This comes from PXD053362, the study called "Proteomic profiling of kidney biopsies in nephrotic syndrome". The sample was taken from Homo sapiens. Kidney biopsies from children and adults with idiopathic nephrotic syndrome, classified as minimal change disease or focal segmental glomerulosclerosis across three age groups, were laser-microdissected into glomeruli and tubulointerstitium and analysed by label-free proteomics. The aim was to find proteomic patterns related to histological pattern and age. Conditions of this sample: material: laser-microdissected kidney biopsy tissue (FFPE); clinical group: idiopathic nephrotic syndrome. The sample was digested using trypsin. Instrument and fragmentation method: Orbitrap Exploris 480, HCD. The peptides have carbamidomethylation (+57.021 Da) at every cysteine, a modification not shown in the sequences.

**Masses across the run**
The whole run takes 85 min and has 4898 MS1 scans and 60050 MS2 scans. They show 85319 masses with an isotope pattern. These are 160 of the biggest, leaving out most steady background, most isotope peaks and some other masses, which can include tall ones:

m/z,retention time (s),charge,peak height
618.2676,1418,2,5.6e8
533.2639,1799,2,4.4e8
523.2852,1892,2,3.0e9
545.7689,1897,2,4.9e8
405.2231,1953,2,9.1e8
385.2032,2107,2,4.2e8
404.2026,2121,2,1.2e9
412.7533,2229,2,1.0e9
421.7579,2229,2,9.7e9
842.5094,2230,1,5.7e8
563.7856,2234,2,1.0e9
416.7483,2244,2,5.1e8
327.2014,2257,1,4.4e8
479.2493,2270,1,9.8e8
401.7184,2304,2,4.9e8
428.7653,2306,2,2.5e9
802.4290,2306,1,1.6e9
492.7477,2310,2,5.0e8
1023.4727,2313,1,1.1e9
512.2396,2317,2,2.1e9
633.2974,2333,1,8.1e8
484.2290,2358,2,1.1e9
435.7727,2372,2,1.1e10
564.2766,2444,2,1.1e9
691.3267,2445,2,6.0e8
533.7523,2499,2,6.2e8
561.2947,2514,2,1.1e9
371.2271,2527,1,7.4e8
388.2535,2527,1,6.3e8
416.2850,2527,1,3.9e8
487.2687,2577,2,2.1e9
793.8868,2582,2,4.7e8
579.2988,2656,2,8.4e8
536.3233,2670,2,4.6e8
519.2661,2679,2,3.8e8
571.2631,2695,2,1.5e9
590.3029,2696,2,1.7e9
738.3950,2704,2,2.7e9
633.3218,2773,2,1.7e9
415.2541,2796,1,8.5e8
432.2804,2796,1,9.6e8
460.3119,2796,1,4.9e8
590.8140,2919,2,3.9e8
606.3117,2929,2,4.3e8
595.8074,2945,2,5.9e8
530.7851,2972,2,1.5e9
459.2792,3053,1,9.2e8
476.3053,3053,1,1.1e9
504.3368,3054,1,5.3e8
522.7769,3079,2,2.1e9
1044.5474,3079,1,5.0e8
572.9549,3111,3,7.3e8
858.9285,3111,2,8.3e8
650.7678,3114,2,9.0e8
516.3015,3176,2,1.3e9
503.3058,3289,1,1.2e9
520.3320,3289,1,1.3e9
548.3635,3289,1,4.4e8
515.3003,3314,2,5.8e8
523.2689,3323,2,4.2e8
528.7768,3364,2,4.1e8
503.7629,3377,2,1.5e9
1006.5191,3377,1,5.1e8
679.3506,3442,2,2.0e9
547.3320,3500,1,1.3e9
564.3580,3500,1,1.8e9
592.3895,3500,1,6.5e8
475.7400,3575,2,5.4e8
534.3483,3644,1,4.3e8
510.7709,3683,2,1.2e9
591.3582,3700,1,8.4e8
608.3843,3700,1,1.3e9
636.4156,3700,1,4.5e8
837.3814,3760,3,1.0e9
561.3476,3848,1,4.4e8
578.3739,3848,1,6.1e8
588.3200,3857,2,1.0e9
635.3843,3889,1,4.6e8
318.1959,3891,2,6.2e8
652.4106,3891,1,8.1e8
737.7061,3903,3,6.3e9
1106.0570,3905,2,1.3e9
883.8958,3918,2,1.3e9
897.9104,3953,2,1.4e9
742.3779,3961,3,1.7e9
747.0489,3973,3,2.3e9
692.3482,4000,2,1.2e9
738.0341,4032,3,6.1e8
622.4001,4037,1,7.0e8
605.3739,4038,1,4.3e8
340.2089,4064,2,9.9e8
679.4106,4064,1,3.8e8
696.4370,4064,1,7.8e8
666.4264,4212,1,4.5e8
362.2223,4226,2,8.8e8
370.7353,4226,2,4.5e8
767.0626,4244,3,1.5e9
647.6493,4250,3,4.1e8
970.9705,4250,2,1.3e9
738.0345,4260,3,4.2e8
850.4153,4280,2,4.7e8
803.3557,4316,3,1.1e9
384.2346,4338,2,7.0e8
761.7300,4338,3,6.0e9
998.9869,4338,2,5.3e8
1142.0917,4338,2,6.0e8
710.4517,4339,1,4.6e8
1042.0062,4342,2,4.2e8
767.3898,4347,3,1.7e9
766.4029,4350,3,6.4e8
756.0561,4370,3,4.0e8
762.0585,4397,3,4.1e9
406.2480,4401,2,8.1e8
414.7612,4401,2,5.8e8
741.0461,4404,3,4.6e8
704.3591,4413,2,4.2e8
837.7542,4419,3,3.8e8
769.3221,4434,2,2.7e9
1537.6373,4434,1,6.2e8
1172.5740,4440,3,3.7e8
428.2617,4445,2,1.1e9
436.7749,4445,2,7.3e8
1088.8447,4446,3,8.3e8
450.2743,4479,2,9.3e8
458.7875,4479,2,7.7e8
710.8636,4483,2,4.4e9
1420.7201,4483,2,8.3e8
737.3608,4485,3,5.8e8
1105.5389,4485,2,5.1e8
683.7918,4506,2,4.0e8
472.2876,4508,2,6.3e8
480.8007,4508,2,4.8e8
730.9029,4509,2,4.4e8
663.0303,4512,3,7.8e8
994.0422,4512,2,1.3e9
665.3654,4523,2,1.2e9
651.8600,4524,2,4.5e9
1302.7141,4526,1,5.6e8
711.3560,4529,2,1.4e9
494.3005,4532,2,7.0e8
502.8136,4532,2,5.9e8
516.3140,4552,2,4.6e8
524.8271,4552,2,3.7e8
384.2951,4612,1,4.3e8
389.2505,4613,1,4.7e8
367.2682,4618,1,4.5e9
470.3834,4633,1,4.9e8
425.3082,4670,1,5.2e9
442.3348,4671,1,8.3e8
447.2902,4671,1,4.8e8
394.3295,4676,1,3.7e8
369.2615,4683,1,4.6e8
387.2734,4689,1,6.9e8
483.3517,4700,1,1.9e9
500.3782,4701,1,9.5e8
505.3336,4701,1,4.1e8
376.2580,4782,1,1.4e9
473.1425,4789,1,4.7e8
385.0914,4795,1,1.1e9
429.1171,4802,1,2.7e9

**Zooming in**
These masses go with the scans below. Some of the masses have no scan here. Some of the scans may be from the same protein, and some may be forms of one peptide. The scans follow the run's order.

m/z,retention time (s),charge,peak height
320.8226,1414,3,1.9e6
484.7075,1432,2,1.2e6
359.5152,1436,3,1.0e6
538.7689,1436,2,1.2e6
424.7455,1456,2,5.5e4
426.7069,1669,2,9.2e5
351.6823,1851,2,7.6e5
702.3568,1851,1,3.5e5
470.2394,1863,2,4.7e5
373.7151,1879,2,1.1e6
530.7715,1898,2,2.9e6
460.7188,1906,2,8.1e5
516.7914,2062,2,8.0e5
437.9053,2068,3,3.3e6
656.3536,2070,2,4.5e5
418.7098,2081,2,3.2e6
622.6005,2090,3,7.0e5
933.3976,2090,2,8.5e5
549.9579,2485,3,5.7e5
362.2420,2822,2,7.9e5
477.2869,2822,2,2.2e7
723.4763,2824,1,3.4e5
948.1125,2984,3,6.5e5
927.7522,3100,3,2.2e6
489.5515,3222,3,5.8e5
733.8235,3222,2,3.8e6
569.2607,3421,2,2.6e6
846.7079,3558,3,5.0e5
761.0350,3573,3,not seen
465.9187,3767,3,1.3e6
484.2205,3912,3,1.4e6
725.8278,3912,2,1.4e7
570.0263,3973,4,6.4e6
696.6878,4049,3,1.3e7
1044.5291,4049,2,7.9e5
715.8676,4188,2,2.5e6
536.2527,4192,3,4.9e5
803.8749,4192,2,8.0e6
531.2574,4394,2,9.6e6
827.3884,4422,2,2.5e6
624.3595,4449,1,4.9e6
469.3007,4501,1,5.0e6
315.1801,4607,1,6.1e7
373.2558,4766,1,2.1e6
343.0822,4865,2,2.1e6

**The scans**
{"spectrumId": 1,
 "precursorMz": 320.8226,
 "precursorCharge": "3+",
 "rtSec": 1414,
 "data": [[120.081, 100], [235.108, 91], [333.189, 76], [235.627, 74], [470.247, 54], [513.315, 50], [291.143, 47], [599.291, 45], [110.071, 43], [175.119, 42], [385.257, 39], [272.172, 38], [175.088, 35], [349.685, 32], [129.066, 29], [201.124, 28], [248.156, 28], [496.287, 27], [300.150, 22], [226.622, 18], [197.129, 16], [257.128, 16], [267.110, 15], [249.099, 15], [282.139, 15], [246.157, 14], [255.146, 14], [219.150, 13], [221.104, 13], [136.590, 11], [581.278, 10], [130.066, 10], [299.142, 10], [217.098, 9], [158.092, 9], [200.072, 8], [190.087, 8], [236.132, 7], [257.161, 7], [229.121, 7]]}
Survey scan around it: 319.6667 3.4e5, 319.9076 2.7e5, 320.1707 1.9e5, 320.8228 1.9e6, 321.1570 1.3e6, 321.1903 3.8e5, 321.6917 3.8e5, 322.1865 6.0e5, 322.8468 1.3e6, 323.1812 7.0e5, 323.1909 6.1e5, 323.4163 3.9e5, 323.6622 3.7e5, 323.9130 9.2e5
Ranking: {"DFVEHSAR": "99%"}
Peak assignments:
110.071	immonium H
120.081	immonium F
158.092	y1-NH3
175.119	y1
201.124	VE-CO internal
226.622	y4-H2O 2+
229.121	VE internal
235.108	a2
235.627	y4 2+
246.157	y2
249.099	EH-H2O internal
267.110	EH internal
291.143	y5-H2O 2+
300.150	y5 2+
333.189	y3
349.685	y6 2+
470.247	y4
581.278	y5-H2O
599.291	y5

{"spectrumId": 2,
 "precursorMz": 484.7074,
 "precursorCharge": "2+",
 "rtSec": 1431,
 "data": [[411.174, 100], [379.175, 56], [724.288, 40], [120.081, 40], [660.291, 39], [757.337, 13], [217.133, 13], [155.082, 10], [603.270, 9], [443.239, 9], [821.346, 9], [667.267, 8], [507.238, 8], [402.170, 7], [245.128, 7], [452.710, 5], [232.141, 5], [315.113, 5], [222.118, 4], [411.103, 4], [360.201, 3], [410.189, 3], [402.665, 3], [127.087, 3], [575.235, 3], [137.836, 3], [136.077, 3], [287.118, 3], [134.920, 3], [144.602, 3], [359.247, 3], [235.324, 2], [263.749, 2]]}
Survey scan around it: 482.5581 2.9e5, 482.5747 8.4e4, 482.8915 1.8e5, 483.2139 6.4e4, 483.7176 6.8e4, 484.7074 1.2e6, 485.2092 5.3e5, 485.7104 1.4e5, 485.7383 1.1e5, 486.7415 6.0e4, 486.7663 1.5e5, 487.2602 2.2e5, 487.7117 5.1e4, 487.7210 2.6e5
Ranking: {"FPGCM(ox)QGR": "99%"}
Peak assignments:
120.081	immonium F
127.087	PG-CO internal
155.082	PG internal
217.133	a2
232.141	y2
245.128	b2
315.113	PGC internal
360.201	y3
379.175	y7-CH4SO 2+
402.665	y7-NH3 2+
411.174	y7 2+
443.239	y4-CH4SO
452.710	prec-CH4SO 2+
507.238	y4
603.270	y5-CH4SO
660.291	y6-CH4SO
667.267	y5
724.288	y6
821.346	y7

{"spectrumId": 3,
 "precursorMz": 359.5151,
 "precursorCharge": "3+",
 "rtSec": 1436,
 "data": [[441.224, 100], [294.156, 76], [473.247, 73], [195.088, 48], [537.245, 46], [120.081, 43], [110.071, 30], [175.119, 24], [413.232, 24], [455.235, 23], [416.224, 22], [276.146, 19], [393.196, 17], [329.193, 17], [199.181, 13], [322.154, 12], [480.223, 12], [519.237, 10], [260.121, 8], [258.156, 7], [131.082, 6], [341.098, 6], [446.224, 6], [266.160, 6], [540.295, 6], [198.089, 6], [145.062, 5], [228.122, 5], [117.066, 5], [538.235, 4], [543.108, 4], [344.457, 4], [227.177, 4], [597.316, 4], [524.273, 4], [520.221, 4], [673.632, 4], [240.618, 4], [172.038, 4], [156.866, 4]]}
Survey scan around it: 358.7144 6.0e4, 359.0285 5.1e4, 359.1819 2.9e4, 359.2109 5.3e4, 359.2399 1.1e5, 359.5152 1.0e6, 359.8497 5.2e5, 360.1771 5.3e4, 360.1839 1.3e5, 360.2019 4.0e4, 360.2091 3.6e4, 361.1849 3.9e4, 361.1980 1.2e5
Ranking: {"HGVFVGSAM(ox)R": "99%"}
Peak assignments:
110.071	immonium H
117.066	GS-CO internal
120.081	immonium F
145.062	GS internal
175.119	y1
195.088	b2
240.618	y4 2+
258.156	y2-CH4SO
260.121	y5-H2O 2+
266.160	a3
276.146	b3-H2O
294.156	b3
322.154	y2
329.193	y3-CH4SO
393.196	y3
413.232	a4
416.224	y4-CH4SO
441.224	b4
473.247	y5-CH4SO
480.223	y4
519.237	y5-H2O
520.221	y5-NH3
537.245	y5
540.295	b5
597.316	b6

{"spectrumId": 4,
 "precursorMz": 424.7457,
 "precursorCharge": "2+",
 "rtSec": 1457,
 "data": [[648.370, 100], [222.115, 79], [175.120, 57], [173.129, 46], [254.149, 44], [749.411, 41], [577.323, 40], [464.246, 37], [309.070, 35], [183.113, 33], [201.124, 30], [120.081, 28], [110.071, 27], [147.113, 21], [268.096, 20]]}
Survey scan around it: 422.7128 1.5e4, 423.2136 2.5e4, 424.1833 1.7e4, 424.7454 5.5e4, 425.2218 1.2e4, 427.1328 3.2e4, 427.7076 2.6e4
Ranking: {"VTALTSTR": "99%"}
Peak assignments:
173.129	a2
175.120	y1
183.113	b2-H2O
201.124	b2
254.149	b3-H2O
464.246	y4
577.323	y5
648.370	y6
749.411	y7

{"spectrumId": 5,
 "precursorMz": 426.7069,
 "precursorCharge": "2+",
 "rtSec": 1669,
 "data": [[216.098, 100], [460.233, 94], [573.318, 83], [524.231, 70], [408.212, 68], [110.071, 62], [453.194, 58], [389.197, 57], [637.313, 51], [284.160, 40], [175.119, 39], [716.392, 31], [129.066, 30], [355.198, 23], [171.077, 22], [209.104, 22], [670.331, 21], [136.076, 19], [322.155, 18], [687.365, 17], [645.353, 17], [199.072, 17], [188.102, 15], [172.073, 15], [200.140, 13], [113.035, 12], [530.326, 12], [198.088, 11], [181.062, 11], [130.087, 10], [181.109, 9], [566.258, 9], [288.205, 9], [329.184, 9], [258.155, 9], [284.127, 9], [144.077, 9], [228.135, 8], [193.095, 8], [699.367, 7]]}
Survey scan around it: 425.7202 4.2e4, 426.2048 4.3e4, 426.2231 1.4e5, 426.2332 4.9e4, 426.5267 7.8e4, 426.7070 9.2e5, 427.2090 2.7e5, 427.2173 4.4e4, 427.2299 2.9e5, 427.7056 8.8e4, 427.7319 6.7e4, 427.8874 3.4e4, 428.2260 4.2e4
Ranking: {"TNLAMM(ox)R": "95%", "TNLAM(ox)MR": "5%"}
Peak assignments (best match):
175.119	y1
188.102	a2
198.088	b2-H2O
199.072	b2-NH3
216.098	b2
258.155	y2-CH4SO
322.155	y2
329.184	b3
389.197	y3-CH4SO
453.194	y3
460.233	y4-CH4SO
524.231	y4
573.318	y5-CH4SO
637.313	y5
687.365	y6-CH4SO

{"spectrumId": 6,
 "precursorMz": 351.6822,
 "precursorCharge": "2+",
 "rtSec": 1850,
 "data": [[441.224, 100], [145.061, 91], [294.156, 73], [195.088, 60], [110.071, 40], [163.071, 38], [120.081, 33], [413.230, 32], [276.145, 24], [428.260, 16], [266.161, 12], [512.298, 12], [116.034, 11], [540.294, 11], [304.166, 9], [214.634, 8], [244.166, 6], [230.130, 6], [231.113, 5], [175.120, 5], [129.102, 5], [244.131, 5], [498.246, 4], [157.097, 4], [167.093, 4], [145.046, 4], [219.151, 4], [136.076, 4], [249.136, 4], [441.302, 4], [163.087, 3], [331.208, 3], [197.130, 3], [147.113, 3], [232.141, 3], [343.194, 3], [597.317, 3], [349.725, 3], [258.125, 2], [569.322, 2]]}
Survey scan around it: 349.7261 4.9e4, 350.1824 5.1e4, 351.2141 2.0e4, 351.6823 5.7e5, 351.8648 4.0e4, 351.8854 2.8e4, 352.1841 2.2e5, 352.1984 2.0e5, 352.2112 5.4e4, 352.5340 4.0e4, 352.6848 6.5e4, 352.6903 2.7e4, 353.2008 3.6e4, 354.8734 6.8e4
Relative to scan 3, this peptide measures about 374.17 Da lighter. Shared peaks include scan 3's b2, b3, b4, b5 and b6. Moved by the same mass: scan 3's y5 to 163.071 (y2 here).
Ranking: {"HGVFVGS": "95%"}
Peak assignments:
110.071	immonium H
120.081	immonium F
129.102	GV-CO internal
145.061	y2-H2O
157.097	GV internal
163.071	y2
167.093	a2
195.088	b2
244.131	y3-H2O
266.161	a3
276.145	b3-H2O
294.156	b3
304.166	GVF internal
413.230	a4
441.224	b4
512.298	a5
540.294	b5
569.322	a6
597.317	b6

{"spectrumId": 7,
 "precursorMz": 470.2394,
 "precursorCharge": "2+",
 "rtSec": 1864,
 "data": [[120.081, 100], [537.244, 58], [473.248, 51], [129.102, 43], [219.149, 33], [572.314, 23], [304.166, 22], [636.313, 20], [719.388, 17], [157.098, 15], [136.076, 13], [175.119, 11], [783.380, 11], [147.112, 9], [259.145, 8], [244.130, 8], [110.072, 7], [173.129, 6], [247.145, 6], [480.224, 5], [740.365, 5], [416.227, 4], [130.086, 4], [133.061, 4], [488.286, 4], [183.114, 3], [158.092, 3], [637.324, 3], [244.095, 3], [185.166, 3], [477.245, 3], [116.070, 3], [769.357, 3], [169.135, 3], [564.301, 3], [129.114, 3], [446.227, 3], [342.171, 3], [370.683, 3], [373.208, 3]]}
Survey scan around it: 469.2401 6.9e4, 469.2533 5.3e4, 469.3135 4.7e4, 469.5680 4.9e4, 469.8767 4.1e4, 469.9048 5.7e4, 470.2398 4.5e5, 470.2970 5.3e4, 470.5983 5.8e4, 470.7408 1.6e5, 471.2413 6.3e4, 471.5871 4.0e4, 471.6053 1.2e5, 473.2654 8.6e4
Against scan 3, this peptide measures about 137.06 Da lighter. Shared peaks include that scan's y1, y4 and y5. Moved by the same mass: that scan's b3 to 157.098 (b2 here), b4 to 304.166 (b3 here).
Ranking: {"GVFVGSAM(ox)R": "99%"}
Peak assignments:
120.081	immonium F
129.102	a2
129.114	immonium R
157.098	b2
158.092	y1-NH3
175.119	y1
219.149	VF-CO internal
244.130	VGS internal
247.145	VF internal
304.166	b3
416.227	y4-CH4SO
473.248	y5-CH4SO
480.224	y4
537.244	y5
572.314	y6-CH4SO
636.313	y6
719.388	y7-CH4SO
783.380	y7

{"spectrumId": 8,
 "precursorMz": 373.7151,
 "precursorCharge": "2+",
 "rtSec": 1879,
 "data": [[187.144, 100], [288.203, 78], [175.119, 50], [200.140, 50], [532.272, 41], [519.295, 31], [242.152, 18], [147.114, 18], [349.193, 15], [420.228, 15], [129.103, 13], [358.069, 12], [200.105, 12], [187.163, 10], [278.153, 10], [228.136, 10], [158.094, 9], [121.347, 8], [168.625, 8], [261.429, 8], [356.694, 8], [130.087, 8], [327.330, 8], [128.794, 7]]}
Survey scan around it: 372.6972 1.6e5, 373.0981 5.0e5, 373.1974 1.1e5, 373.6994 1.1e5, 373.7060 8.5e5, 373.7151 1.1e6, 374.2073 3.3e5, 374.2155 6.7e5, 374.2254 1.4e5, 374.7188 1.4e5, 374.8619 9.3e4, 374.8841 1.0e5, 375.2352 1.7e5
Ranking: {"NIVAAMK": "90%"}
Peak assignments:
129.103	y1-H2O
130.087	y1-NH3
147.114	y1
200.140	a2
228.136	b2
242.152	VAA internal
278.153	y2
349.193	y3
420.228	y4
519.295	y5

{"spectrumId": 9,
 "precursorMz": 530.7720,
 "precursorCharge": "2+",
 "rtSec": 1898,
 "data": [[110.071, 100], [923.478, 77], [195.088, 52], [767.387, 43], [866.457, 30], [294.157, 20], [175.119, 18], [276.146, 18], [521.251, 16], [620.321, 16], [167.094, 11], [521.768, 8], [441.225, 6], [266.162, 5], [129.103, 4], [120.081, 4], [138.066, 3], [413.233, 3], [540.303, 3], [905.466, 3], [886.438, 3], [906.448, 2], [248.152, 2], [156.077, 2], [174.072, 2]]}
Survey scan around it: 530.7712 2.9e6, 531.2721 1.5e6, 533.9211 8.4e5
Against scan 3, the neutral mass is about 15.99 Da lighter. The peaks in common include that scan's b2, b3, b4 and y1. Moved by the same mass: that scan's y5 to 521.251.
Ranking: {"HGVFVGSAMR": "99%"}
Peak assignments:
110.071	immonium H
120.081	immonium F
167.094	a2
175.119	y1
195.088	b2
266.162	a3
276.146	b3-H2O
294.157	b3
413.233	a4
441.225	b4
521.251	y5
521.768	prec-H2O 2+
620.321	y6
767.387	y7
866.457	y8
905.466	y9-H2O
906.448	y9-NH3
923.478	y9

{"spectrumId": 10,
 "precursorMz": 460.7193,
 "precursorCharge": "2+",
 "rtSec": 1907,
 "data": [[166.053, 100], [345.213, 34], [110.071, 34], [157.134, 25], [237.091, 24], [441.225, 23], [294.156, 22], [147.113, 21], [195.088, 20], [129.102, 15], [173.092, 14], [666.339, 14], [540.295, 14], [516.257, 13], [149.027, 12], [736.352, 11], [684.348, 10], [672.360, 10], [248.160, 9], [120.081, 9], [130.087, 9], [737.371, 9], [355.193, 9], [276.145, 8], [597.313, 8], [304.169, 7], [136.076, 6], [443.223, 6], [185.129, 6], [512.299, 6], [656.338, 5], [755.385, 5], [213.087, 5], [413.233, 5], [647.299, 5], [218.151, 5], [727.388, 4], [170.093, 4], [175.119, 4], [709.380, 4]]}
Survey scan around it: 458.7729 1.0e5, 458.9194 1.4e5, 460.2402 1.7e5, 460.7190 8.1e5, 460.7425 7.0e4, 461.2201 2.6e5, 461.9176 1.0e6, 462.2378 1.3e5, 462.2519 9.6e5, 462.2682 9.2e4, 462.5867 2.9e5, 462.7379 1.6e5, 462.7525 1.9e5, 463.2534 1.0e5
Against scan 3, the neutral mass is about 156.10 Da lighter. The peaks in common include scan 3's b2, b3, b4, b5 and b6. Moved by the same mass: that scan's y2 to 166.053 (y1 here), y3 to 237.091 (y2 here).
Ranking: {"HGVFVGSAM(ox)": "99%"}
Peak assignments:
110.071	immonium H
120.081	immonium F
166.053	y1
173.092	y2-CH4SO
195.088	b2
237.091	y2
276.145	b3-H2O
294.156	b3
413.233	a4
441.225	b4
512.299	a5
540.295	b5
597.313	b6
666.339	b7-H2O
684.348	b7
727.388	a8
737.371	b8-H2O
755.385	b8

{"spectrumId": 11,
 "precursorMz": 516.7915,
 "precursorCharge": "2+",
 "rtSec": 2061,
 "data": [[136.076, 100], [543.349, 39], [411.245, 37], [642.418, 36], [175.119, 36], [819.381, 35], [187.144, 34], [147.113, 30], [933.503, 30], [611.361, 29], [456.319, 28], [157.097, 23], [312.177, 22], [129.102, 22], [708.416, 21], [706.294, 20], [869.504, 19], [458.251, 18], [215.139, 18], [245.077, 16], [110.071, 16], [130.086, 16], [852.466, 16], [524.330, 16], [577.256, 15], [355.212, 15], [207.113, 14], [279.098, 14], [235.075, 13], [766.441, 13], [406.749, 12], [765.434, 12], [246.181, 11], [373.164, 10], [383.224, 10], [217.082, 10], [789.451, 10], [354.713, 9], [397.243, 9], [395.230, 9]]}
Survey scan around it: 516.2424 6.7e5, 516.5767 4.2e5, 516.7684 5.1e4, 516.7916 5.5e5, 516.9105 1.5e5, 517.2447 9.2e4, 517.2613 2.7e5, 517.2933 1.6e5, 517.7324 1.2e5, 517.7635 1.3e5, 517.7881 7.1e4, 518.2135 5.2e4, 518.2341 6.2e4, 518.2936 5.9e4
Ranking: {"VGSM(ox)VSPLVK": "99%"}
Peak assignments:
129.102	a2
130.086	y1-NH3
147.113	y1
157.097	b2
246.181	y2
395.230	y7 2+
397.243	VSPL internal
456.319	y4
458.251	y9-H2O 2+
543.349	y5
642.418	y6
789.451	y7
869.504	y9-CH4SO
933.503	y9

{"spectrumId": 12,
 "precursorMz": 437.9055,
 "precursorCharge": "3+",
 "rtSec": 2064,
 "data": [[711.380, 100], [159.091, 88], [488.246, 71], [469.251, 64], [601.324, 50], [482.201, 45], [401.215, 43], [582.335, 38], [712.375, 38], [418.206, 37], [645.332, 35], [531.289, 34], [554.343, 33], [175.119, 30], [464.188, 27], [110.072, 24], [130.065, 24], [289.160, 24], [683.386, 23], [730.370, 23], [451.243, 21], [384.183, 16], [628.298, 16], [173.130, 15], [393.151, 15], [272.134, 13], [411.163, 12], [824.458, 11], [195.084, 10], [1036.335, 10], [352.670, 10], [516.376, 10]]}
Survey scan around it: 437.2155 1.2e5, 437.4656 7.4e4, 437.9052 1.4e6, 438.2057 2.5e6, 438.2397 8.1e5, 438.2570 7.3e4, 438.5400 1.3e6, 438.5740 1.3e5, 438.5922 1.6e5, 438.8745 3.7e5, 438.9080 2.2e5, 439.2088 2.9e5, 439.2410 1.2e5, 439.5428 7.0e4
Ranking: {"RPGASLELSPER": "99%"}
Peak assignments:
175.119	y1
384.183	y3-NH3
401.215	y3
451.243	b5-H2O
469.251	b5
488.246	y4
554.343	a6
582.335	b6
601.324	y5
683.386	a7
711.380	b7
712.375	y6-H2O
730.370	y6
824.458	b8

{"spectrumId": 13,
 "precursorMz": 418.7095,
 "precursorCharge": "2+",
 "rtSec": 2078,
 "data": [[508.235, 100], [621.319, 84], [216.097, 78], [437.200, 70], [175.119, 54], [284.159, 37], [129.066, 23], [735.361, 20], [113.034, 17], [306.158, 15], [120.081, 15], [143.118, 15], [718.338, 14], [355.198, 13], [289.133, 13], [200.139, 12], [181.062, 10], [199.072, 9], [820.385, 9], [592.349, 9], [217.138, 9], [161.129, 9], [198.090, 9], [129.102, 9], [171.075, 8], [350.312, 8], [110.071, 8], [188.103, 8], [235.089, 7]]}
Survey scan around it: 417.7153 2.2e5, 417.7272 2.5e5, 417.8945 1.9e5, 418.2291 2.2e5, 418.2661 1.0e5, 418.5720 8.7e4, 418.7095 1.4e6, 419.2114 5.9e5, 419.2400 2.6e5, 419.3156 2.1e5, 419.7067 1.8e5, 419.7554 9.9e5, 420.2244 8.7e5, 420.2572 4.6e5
Compared with scan 5, the neutral mass is about 15.99 Da lighter. The peaks in common include scan 5's b2 and y1. Moved by the same mass: scan 5's y2 to 306.158, y3 to 437.200, y4 to 508.235, y5 to 621.319.
Ranking: {"TNLAMMR": "99%"}
Peak assignments:
175.119	y1
188.103	a2
199.072	b2-NH3
216.097	b2
289.133	y2-NH3
306.158	y2
437.200	y3
508.235	y4
621.319	y5
718.338	y6-NH3
735.361	y6

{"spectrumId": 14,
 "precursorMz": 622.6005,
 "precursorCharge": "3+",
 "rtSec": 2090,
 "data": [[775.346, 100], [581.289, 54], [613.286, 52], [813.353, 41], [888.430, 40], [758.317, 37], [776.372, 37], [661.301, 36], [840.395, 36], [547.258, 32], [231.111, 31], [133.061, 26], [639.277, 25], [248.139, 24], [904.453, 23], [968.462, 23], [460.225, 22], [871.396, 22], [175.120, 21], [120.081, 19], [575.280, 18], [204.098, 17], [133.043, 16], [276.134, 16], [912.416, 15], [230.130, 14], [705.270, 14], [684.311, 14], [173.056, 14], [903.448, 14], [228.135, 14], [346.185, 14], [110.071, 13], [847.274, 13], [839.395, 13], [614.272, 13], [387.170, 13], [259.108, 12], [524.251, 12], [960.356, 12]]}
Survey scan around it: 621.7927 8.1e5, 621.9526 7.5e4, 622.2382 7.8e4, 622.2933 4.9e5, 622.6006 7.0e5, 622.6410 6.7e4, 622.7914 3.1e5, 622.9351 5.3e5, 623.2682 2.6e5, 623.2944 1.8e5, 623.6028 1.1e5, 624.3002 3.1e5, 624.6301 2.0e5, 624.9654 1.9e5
Ranking: {"GDTPSSCCIINNSNGNR": "99%"}
Peak assignments:
133.043	immonium C(cam)
173.056	b2
175.120	y1
346.185	y3
460.225	y4
547.258	y5
661.301	y6
705.270	PSSCCI internal
758.317	y7-NH3
775.346	y7
847.274	b8-H2O
871.396	y8-NH3
888.430	y8
960.356	b9-H2O

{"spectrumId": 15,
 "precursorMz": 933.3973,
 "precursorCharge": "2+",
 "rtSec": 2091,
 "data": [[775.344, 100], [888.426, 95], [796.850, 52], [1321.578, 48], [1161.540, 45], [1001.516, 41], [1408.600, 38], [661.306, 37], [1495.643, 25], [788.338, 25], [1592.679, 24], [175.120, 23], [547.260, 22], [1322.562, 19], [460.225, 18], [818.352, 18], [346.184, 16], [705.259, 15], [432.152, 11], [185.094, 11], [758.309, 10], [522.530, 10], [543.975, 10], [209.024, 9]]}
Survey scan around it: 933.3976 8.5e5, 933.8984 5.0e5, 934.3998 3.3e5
Same neutral mass as scan 14, in a different charge state and at about the same time. Recurring here: that scan's y1, y3, y4, y5, y6, y7 and y8.
Ranking: {"GDTPSSCCIINNSNGNR": "99%"}
Peak assignments:
175.120	y1
185.094	PS internal
346.184	y3
460.225	y4
547.260	y5
661.306	y6
705.259	b7
758.309	y7-NH3
775.344	y7
788.338	y14-NH3 2+
796.850	y14 2+
888.426	y8
1001.516	y9
1161.540	y10
1321.578	y11
1408.600	y12
1495.643	y13
1592.679	y14

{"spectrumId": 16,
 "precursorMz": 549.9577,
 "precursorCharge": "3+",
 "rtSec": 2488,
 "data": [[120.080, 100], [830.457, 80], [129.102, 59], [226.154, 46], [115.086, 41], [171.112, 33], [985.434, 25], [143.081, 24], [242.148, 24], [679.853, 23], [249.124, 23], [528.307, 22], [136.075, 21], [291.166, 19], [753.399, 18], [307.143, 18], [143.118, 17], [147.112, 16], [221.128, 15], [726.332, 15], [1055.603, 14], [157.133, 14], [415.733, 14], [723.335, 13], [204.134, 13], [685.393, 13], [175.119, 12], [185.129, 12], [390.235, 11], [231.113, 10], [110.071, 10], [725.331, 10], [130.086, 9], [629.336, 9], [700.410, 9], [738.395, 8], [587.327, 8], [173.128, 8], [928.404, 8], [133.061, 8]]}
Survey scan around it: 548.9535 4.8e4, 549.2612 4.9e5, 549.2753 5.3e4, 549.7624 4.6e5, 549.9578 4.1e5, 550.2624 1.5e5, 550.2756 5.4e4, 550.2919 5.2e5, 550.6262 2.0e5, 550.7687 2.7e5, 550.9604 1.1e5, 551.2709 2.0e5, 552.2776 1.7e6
Ranking: {"AAFTSDPKPTIEVSGK": "99%"}
Peak assignments:
115.086	a2
120.080	immonium F
129.102	y1-H2O
130.086	y1-NH3
143.081	b2
147.112	y1
204.134	y2
221.128	FT-CO internal
226.154	PK internal
231.113	FT-H2O internal
249.124	FT internal
291.166	y3
390.235	y4
415.733	y8 2+
528.307	y10 2+
629.336	y12 2+
679.853	y13 2+
753.399	y14 2+
830.457	y8
1055.603	y10

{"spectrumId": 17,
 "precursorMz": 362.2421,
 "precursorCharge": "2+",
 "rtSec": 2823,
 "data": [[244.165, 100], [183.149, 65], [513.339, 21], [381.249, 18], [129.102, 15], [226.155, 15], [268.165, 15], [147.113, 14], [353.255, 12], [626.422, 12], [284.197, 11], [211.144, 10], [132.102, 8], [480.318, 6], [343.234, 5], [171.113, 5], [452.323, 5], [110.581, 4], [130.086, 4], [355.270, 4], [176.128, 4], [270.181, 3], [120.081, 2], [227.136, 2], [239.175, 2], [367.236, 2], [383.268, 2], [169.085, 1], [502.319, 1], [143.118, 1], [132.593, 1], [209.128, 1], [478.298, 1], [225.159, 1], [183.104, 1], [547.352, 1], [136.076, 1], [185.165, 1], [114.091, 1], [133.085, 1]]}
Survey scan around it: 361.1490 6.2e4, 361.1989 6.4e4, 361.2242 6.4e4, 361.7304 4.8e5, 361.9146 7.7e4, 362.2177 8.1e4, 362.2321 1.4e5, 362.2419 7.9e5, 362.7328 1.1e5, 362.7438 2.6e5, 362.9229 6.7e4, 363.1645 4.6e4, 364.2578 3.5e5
Ranking: {"PIGLVPK": "99%"}
Peak assignments:
129.102	y1-H2O
130.086	y1-NH3
143.118	IG-CO internal
147.113	y1
171.113	IG internal
183.149	a2
211.144	b2
226.155	y2-H2O
227.136	y2-NH3
244.165	y2
268.165	b3
270.181	GLV internal
284.197	IGL internal
343.234	y3
353.255	a4
367.236	GLVP internal
381.249	b4
452.323	a5
480.318	b5
513.339	y5
626.422	y6

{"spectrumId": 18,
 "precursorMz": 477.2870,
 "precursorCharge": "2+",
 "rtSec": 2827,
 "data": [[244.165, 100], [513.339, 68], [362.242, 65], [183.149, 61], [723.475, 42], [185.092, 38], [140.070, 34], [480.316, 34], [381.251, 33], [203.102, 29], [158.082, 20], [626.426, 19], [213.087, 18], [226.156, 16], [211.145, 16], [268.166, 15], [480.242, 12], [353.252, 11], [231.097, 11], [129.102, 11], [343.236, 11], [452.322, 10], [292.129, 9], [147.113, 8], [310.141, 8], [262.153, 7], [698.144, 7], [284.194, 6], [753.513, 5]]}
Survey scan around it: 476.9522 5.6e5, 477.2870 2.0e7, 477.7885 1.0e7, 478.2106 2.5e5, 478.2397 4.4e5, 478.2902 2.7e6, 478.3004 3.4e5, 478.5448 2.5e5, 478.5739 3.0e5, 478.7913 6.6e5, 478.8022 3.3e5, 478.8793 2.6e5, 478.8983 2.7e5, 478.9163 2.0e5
Relative to scan 17, this peptide measures about 230.09 Da heavier. The two peak together, so the shorter may have broken off the longer in the ion source. Shared peaks include scan 17's y1, y2, y3, y5 and y6.
Ranking: {"ETPIGLVPK": "99%"}
Peak assignments:
129.102	y1-H2O
147.113	y1
183.149	PI-CO internal
203.102	a2
211.145	PI internal
213.087	b2-H2O
226.156	y2-H2O
231.097	b2
244.165	y2
268.166	PIG internal
310.141	b3-H2O
343.236	y3
362.242	y7 2+
381.251	PIGL internal
480.242	b5-H2O
480.316	PIGLV internal
513.339	y5
626.426	y6
723.475	y7

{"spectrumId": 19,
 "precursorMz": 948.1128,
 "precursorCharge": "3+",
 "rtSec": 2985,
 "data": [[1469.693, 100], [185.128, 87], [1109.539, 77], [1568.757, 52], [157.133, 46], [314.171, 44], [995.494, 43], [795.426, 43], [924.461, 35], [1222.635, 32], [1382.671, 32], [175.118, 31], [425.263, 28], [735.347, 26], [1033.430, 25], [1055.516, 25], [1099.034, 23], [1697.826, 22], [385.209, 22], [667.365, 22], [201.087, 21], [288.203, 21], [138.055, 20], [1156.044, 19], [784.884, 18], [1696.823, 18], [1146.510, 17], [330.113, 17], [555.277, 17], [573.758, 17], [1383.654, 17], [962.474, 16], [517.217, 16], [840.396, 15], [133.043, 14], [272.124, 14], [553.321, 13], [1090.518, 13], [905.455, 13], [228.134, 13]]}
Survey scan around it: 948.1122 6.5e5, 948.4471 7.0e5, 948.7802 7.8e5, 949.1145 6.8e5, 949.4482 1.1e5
Ranking: {"LAEAM(ox)DSGQNLQVSCLNAEQNQHLR": "99%"}
Peak assignments:
133.043	immonium C(cam)
157.133	a2
175.118	y1
185.128	b2
201.087	AE internal
228.134	NL internal
272.124	AEA internal
288.203	y2
314.171	b3
385.209	b4
425.263	y3
553.321	y4
555.277	y9 2+
667.365	y5
735.347	y12 2+
784.884	y13 2+
795.426	y6
840.396	y14-NH3 2+
905.455	y15 2+
924.461	y7
962.474	y16 2+
995.494	y8
1033.430	b10
1109.539	y9
1146.510	b11
1156.044	y20 2+
1222.635	y10
1382.671	y11
1469.693	y12
1568.757	y13
1696.823	y14
1697.826	y14 M+1

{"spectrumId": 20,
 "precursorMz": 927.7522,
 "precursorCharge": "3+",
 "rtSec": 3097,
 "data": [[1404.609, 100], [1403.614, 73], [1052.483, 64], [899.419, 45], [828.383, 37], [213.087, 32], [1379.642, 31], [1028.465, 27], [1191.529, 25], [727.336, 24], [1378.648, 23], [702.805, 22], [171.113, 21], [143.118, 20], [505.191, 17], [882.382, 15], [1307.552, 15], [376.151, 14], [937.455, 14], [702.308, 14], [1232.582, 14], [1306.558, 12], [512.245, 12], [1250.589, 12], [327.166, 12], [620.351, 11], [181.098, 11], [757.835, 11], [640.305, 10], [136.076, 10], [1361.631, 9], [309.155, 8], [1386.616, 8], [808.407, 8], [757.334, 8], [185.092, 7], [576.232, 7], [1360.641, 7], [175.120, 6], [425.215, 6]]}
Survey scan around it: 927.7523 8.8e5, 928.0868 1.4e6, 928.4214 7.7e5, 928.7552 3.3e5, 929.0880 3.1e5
Ranking: {"AVAQLHGMEDPTQPDYEATSQSYSR": "99%"}
Peak assignments:
136.076	immonium Y
143.118	a2
171.113	b2
175.120	y1
185.092	DP-CO internal
213.087	DP internal
309.155	PTQ-H2O internal
327.166	PTQ internal
376.151	PDY internal
425.215	y3
505.191	PDYE internal
512.245	y4
576.232	PDYEA internal
620.351	b6
640.305	y5
702.308	y12 2+
702.805	y12 2+ M+1
727.336	y6
757.334	y13-H2O 2+
757.835	y13-NH3 2+
808.407	b8
828.383	y7
899.419	y8
937.455	b9
1028.465	y9
1052.483	b10
1191.529	y10
1232.582	b12-H2O
1250.589	b12
1306.558	y11
1307.552	y11 M+1
1360.641	b13-H2O
1361.631	b13-NH3
1378.648	b13
1379.642	b13 M+1
1403.614	y12
1404.609	y12 M+1

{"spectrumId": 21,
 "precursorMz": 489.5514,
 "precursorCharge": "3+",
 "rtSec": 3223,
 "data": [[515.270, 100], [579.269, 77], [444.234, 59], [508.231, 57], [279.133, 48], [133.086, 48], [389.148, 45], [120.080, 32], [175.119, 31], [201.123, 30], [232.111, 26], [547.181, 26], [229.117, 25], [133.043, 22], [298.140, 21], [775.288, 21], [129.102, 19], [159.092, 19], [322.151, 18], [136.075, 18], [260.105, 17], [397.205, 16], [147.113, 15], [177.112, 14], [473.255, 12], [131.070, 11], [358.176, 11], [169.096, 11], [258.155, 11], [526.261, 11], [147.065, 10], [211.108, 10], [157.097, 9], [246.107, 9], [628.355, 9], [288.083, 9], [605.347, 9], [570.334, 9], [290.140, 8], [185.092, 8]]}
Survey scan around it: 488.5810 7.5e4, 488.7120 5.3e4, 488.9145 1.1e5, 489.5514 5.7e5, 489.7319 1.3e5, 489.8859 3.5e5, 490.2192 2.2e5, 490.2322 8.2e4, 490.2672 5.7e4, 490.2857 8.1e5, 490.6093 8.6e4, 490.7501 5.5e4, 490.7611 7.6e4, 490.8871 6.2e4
Ranking: {"VECVGDDIAWM(ox)R": "99%"}
Peak assignments:
133.043	immonium C(cam)
159.092	immonium W
175.119	y1
201.123	a2
211.108	b2-H2O
229.117	b2
246.107	y3-NH3 2+
258.155	y2-CH4SO
288.083	GDD internal
290.140	y4 2+
322.151	y2
389.148	b3
444.234	y3-CH4SO
508.231	y3
515.270	y4-CH4SO
579.269	y4
628.355	y5-CH4SO
775.288	b7

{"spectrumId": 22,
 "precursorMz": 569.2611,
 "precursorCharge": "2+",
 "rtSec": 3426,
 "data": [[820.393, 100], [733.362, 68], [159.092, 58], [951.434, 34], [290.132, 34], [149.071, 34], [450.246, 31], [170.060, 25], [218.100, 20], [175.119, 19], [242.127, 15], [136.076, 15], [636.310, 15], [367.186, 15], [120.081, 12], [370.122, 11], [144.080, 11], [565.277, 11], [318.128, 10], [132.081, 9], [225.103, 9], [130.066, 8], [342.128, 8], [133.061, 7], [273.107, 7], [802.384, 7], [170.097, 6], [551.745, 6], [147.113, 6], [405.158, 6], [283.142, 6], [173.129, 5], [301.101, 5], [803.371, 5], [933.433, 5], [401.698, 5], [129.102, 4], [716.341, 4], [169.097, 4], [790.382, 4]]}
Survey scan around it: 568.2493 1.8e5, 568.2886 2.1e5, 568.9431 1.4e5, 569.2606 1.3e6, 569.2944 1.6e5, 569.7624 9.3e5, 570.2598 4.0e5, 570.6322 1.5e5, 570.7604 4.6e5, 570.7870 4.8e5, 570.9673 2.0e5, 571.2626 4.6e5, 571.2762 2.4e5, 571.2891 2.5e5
Ranking: {"WMSPADFQR": "99%"}
Peak assignments:
120.081	immonium F
159.092	immonium W
169.097	PA internal
175.119	y1
283.142	y4 2+
290.132	a2
318.128	b2
367.186	y6 2+
401.698	y7-H2O 2+
405.158	b3
450.246	y3
565.277	y4
636.310	y5
716.341	y6-NH3
733.362	y6
802.384	y7-H2O
803.371	y7-NH3
820.393	y7
933.433	y8-H2O
951.434	y8

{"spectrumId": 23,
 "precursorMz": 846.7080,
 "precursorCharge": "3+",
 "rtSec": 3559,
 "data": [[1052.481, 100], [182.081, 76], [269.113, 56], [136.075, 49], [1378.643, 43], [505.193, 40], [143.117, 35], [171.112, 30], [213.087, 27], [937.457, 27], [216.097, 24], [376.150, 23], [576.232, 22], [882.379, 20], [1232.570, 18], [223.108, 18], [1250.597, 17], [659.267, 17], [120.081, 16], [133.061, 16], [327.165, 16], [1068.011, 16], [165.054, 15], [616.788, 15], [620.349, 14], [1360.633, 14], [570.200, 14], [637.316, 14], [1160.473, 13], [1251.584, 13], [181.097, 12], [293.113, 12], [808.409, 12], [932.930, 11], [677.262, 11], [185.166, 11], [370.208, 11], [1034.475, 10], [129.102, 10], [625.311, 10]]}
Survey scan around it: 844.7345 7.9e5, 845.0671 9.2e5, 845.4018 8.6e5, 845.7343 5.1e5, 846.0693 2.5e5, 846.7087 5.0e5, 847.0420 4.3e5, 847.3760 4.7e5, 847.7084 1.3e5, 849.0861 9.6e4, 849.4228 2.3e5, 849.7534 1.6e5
Against scan 20, the neutral mass is about 243.13 Da lighter. Recurring here: scan 20's b2, b6, b8, b9, b10 and b13. Moved by the same mass: that scan's y3 to 182.081 (y1 here), y4 to 269.113 (y2 here), y12 to 1160.473 (y10 here).
Ranking: {"AVAQLHGMEDPTQPDYEATSQSY": "90%"}
Peak assignments:
136.075	immonium Y
143.117	a2
171.112	b2
182.081	y1
213.087	DP internal
216.097	SQ internal
269.113	y2
293.113	YE internal
327.165	PTQ internal
370.208	b4
376.150	PDY internal
505.193	PDYE internal
576.232	PDYEA internal
616.788	b12-H2O 2+
620.349	b6
808.409	b8
937.457	b9
1034.475	b10-H2O
1052.481	b10
1160.473	y10
1232.570	b12-H2O
1360.633	b13-H2O
1378.643	b13

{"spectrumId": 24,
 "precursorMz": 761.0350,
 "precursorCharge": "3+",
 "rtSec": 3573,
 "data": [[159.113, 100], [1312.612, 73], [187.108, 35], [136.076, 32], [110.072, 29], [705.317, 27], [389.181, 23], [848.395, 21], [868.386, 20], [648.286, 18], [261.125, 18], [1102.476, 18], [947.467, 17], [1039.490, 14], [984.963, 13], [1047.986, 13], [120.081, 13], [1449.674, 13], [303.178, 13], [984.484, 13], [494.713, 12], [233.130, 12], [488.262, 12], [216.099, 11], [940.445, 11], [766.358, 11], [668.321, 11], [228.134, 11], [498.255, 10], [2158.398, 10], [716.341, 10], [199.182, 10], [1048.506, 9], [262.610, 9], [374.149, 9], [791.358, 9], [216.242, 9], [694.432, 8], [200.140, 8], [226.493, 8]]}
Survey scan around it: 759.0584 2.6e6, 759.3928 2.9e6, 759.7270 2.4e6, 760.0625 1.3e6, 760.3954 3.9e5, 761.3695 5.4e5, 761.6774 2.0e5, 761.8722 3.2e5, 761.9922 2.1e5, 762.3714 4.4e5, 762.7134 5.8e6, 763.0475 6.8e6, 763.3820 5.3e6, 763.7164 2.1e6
Ranking: {"SVQSSLVMHPIYAYGSEEQR": "90%"}
Peak assignments:
110.072	immonium H
136.076	immonium Y
159.113	a2
187.108	b2
200.140	VQ-CO internal
216.099	QS internal
228.134	VQ internal
303.178	y2
648.286	y5
705.317	y6
716.341	y12-H2O 2+
868.386	y7
940.445	y16 2+
1039.490	y18-NH3 2+
1047.986	y18 2+
1048.506	b10-H2O
1102.476	y9
1312.612	y11
1449.674	y12

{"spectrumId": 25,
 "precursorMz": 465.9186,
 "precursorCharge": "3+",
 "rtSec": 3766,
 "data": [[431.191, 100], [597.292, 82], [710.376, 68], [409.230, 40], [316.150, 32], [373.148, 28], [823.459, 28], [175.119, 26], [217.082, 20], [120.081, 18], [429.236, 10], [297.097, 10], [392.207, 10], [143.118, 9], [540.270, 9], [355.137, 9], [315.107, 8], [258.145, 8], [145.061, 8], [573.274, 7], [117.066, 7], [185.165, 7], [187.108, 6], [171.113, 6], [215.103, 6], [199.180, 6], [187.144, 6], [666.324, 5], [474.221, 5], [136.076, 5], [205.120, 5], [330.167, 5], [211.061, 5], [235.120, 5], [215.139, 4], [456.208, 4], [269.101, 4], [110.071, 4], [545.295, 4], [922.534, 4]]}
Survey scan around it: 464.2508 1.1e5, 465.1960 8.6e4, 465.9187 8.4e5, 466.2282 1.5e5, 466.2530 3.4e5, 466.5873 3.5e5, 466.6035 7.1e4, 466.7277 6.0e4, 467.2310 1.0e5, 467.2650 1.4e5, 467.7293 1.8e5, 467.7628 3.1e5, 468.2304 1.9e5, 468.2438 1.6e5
Ranking: {"SGITDVIIGMPHR": "99%"}
Peak assignments:
110.071	immonium H
117.066	a2
143.118	GI-CO internal
145.061	b2
171.113	GI internal
175.119	y1
187.108	DV-CO internal
187.144	IT-CO internal
205.120	y3 2+
215.103	DV internal
215.139	IT internal
217.082	TD internal
235.120	PH internal
258.145	b3
316.150	TDV internal
330.167	ITD internal
392.207	y3-NH3
409.230	y3
429.236	ITDV internal
456.208	b5-H2O
474.221	b5
540.270	y4
597.292	y5
710.376	y6
823.459	y7
922.534	y8

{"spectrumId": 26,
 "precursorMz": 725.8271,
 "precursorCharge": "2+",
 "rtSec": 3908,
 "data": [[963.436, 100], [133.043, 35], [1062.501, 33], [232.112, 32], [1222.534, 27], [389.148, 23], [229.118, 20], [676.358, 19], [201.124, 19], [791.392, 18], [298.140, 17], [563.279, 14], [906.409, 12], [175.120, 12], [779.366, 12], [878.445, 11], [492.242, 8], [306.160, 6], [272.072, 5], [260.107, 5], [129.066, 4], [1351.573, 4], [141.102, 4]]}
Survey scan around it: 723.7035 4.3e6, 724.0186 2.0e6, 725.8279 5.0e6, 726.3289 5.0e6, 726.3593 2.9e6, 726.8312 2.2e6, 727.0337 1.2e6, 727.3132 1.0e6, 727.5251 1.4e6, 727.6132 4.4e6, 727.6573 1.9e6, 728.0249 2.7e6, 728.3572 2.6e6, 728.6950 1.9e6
Relative to scan 21, this peptide measures about 15.99 Da lighter. Recurring here: scan 21's b2, b3 and y1. Moved by the same mass: scan 21's y2 to 306.160, y3 to 492.242, y4 to 563.279.
Ranking: {"VECVGDDIAWMR": "99%"}
Peak assignments:
133.043	immonium C(cam)
175.120	y1
201.124	a2
229.118	b2
232.112	CV-CO internal
260.107	CV internal
306.160	y2
389.148	b3
492.242	y3
563.279	y4
676.358	y5
791.392	y6
906.409	y7
963.436	y8
1062.501	y9
1222.534	y10
1351.573	y11

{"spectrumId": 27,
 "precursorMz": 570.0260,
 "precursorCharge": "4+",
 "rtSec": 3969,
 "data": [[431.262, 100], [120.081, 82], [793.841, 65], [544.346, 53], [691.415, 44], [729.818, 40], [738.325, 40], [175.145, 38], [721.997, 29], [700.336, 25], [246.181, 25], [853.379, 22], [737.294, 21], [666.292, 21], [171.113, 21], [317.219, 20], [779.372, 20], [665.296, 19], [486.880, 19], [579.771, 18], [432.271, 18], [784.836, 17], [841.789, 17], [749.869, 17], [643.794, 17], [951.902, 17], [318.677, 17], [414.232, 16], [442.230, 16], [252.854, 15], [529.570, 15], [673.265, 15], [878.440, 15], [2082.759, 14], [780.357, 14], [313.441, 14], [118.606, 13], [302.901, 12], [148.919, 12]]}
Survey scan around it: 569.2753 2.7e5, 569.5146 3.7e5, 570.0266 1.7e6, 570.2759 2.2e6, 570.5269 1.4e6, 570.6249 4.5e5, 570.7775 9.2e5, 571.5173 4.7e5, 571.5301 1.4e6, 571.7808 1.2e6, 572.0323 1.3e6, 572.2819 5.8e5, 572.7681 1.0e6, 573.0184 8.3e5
Ranking: {"GIHMQGLGCDEM(ox)LQGFAVAVK": "50%", "GIHM(ox)QGLGCDEMLQGFAVAVK": "30%"}
Peak assignments (best match):
120.081	immonium F
171.113	b2
246.181	y2
317.219	y3
673.265	b12 2+
691.415	y7
729.818	b13 2+
784.836	b14-H2O 2+
793.841	b14 2+

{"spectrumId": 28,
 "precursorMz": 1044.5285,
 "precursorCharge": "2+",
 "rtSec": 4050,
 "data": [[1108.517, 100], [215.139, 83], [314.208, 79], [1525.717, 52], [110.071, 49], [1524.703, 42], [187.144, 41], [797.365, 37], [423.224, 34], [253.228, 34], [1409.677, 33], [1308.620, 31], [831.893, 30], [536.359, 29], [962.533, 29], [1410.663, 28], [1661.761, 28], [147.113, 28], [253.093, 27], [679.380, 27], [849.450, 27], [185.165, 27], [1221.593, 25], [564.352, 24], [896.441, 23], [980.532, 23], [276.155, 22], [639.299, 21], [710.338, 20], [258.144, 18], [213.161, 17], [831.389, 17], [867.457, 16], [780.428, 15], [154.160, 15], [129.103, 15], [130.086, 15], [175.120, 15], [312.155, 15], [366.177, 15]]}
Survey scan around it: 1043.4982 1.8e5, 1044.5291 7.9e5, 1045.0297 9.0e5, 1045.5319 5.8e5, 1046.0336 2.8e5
Ranking: {"TIVLHDTSLPDVSATDFEK": "99%"}
Peak assignments:
110.071	immonium H
129.103	y1-H2O
130.086	y1-NH3
147.113	y1
185.165	IV-CO internal
187.144	a2
213.161	IV internal
215.139	b2
253.093	HD internal
258.144	y2-H2O
276.155	y2
312.155	PDV internal
314.208	b3
366.177	LHD internal
423.224	y3
536.359	a5
564.352	b5
639.299	y5
679.380	b6
710.338	y6
780.428	b7
797.365	y7
831.389	y15 2+
831.893	y15 2+ M+1
849.450	b8-H2O
867.457	b8
896.441	y8
962.533	b9-H2O
980.532	b9
1108.517	y10
1221.593	y11
1308.620	y12
1409.677	y13
1524.703	y14
1525.717	y14 M+1
1661.761	y15

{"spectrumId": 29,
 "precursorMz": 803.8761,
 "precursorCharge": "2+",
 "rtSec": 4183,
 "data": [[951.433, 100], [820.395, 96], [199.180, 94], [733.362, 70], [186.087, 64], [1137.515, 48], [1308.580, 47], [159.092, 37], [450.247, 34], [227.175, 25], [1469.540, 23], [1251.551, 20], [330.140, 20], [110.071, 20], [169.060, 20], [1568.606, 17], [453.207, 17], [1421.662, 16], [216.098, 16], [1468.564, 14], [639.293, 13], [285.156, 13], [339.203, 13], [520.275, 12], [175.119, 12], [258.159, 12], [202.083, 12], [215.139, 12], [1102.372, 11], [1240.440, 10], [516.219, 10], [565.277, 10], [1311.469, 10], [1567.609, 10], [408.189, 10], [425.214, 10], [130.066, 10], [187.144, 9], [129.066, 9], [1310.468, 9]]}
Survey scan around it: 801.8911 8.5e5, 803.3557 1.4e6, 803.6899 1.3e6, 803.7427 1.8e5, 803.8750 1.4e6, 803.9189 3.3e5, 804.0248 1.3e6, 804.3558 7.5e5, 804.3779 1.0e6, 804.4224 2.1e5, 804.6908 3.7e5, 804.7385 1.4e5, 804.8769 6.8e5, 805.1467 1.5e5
Against scan 22, this peptide measures about 469.23 Da heavier. The peaks in common include scan 22's y1, y3, y4, y6, y7 and y8.
Ranking: {"GQLGNWMSPADFQR": "99%"}
Peak assignments:
159.092	immonium W
169.060	b2-NH3
175.119	y1
186.087	b2
285.156	LGN internal
450.247	y3
453.207	b5-NH3
565.277	y4
639.293	b6-NH3
733.362	y6
820.395	y7
951.433	y8
1137.515	y9
1251.551	y10
1308.580	y11
1421.662	y12

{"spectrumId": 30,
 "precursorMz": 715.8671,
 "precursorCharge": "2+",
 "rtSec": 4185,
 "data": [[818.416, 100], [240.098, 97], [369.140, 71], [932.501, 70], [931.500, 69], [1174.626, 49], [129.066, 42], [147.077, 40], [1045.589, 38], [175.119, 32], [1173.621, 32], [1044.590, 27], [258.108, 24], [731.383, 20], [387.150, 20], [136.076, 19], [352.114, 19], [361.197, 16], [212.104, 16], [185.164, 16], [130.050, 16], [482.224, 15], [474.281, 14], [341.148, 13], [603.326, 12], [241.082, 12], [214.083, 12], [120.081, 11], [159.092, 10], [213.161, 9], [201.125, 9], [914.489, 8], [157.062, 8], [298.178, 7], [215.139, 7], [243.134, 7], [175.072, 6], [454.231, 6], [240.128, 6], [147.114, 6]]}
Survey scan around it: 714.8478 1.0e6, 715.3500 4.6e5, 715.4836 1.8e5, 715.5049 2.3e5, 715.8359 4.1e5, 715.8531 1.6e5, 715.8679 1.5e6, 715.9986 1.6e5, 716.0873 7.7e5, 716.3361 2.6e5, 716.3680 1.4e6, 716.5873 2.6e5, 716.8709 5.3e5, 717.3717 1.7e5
Ranking: {"EQELLSQELWR": "99%"}
Peak assignments:
159.092	immonium W
175.119	y1
201.125	LS internal
215.139	EL-CO internal
240.098	b2-H2O
241.082	b2-NH3
243.134	EL internal
258.108	b2
361.197	y2
369.140	b3-H2O
387.150	b3
474.281	y3
482.224	b4-H2O
603.326	y4
731.383	y5
818.416	y6
931.500	y7
932.501	y7 M+1
1044.590	y8
1173.621	y9

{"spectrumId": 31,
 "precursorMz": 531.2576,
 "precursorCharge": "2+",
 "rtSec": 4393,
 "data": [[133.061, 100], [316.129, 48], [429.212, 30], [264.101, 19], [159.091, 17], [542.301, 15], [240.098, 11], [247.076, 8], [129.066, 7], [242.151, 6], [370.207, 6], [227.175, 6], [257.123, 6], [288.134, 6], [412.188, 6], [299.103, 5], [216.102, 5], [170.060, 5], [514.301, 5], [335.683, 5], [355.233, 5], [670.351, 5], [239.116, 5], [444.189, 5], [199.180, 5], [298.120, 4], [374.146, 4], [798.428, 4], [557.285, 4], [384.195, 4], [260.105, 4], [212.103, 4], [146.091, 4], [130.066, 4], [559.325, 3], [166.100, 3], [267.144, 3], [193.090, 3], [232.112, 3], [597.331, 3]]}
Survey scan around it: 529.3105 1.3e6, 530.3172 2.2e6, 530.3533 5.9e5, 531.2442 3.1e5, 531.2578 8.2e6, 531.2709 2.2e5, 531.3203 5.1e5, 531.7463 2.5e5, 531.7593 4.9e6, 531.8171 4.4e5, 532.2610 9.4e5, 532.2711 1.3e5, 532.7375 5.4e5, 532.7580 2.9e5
Ranking: {"WELLQQMN": "99%"}
Peak assignments:
133.061	y1
159.091	immonium W
199.180	LL-CO internal
227.175	LL internal
232.112	QM-CO internal
242.151	LQ internal
247.076	y2-NH3
257.123	QQ internal
260.105	QM internal
264.101	y2
288.134	a2
298.120	b2-H2O
316.129	b2
355.233	LLQ internal
370.207	LQQ internal
374.146	y3-H2O
429.212	b3
514.301	a4
542.301	b4
670.351	b5

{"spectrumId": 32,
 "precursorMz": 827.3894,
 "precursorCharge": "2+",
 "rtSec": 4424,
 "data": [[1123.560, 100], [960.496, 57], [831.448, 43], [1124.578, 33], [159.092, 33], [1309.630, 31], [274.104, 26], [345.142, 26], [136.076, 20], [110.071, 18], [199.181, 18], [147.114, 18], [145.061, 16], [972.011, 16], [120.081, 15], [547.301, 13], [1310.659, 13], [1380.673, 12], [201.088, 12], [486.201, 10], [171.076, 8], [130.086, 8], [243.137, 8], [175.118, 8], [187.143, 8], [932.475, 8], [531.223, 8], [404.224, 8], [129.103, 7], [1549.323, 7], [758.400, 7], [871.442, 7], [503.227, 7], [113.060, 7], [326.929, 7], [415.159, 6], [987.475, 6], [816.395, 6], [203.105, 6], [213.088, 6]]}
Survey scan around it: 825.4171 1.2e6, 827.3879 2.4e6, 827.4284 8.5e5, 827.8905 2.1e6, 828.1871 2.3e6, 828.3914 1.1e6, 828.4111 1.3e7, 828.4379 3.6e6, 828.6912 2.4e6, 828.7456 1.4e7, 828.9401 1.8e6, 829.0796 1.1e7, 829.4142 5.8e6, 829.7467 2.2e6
Ranking: {"SGEAWYEGNLGAMLR": "99%"}
Peak assignments:
136.076	immonium Y
145.061	b2
159.092	immonium W
175.118	y1
201.088	EA internal
274.104	b3
345.142	b4
503.227	a5
531.223	b5
547.301	y5
831.448	y8
960.496	y9
1123.560	y10
1309.630	y11
1380.673	y12

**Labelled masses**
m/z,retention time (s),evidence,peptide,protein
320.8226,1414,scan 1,DFVEHSAR,PCK2
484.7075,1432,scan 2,FPGCM(ox)QGR,PCK2
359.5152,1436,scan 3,HGVFVGSAM(ox)R,PCK2
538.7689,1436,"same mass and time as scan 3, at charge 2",HGVFVGSAM(ox)R,PCK2
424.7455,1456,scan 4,VTALTSTR,PRODH2
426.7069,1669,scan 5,TNLAMM(ox)R (site uncertain),PCK2
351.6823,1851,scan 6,HGVFVGS,PCK2
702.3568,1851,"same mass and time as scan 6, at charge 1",HGVFVGS,PCK2
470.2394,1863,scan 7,GVFVGSAM(ox)R,PCK2
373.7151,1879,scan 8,NIVAAMK,BLVRB
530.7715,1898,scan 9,HGVFVGSAMR,PCK2
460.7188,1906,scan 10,HGVFVGSAM(ox),PCK2
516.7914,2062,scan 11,VGSM(ox)VSPLVK,SLC22A8
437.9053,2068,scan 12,RPGASLELSPER,PRODH2
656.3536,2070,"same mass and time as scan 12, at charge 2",RPGASLELSPER,PRODH2
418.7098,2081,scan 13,TNLAMMR,PCK2
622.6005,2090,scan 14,GDTPSSCCIINNSNGNR,KHK
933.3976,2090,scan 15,GDTPSSCCIINNSNGNR,KHK
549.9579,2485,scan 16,AAFTSDPKPTIEVSGK,GSR
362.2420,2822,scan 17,PIGLVPK,PCK2
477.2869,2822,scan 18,ETPIGLVPK,PCK2
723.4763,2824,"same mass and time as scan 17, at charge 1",PIGLVPK,PCK2
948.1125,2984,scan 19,LAEAM(ox)DSGQNLQVSCLNAEQNQHLR,PRODH2
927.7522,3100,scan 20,AVAQLHGMEDPTQPDYEATSQSYSR,PRODH2
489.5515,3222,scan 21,VECVGDDIAWM(ox)R,PCK2
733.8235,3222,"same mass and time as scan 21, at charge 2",VECVGDDIAWM(ox)R,PCK2
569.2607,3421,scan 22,WMSPADFQR,PCK2
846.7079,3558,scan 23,AVAQLHGMEDPTQPDYEATSQSY,PRODH2
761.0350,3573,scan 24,SVQSSLVMHPIYAYGSEEQR,GCDH
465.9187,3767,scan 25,SGITDVIIGMPHR,DHTKD1
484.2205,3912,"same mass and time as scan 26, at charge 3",VECVGDDIAWMR,PCK2
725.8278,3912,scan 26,VECVGDDIAWMR,PCK2
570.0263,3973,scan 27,GIHMQGLGCDEM(ox)LQGFAVAVK (only a guess),"GSR, if the peptide is right"
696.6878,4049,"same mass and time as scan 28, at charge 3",TIVLHDTSLPDVSATDFEK,KHK
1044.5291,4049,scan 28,TIVLHDTSLPDVSATDFEK,KHK
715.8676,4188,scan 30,EQELLSQELWR,PRODH2
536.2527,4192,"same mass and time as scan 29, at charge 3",GQLGNWMSPADFQR,PCK2
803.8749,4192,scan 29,GQLGNWMSPADFQR,PCK2
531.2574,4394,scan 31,WELLQQMN,"KRT2 (or a close relative), a contaminant"
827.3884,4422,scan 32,SGEAWYEGNLGAMLR,PRODH2
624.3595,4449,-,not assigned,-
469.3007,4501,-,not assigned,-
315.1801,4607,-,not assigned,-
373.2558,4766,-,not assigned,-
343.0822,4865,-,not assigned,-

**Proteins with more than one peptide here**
- Scans 1, 2, 3, 5, 6, 7, 9, 10, 13, 17, 18, 21, 22, 26 and 29: 12 peptides of Phosphoenolpyruvate carboxykinase [GTP], mitochondrial (PCK2, Q16822). These scans cover residues 46-53, 129-142, 148-155, 309-315, 323-334, 470-479 and 570-578 of its 640 residues.
- Scans 4, 12, 19, 20, 23, 30 and 32: 7 peptides of Hydroxyproline dehydrogenase (PRODH2, Q9UF12). These scans cover residues 123-137, 161-168, 179-215, 313-337 and 439-449 of its 460 residues.
- Scans 14, 15 and 28: 2 peptides of Ketohexokinase (KHK, P50053). These scans cover residues 92-127 of its 298 residues.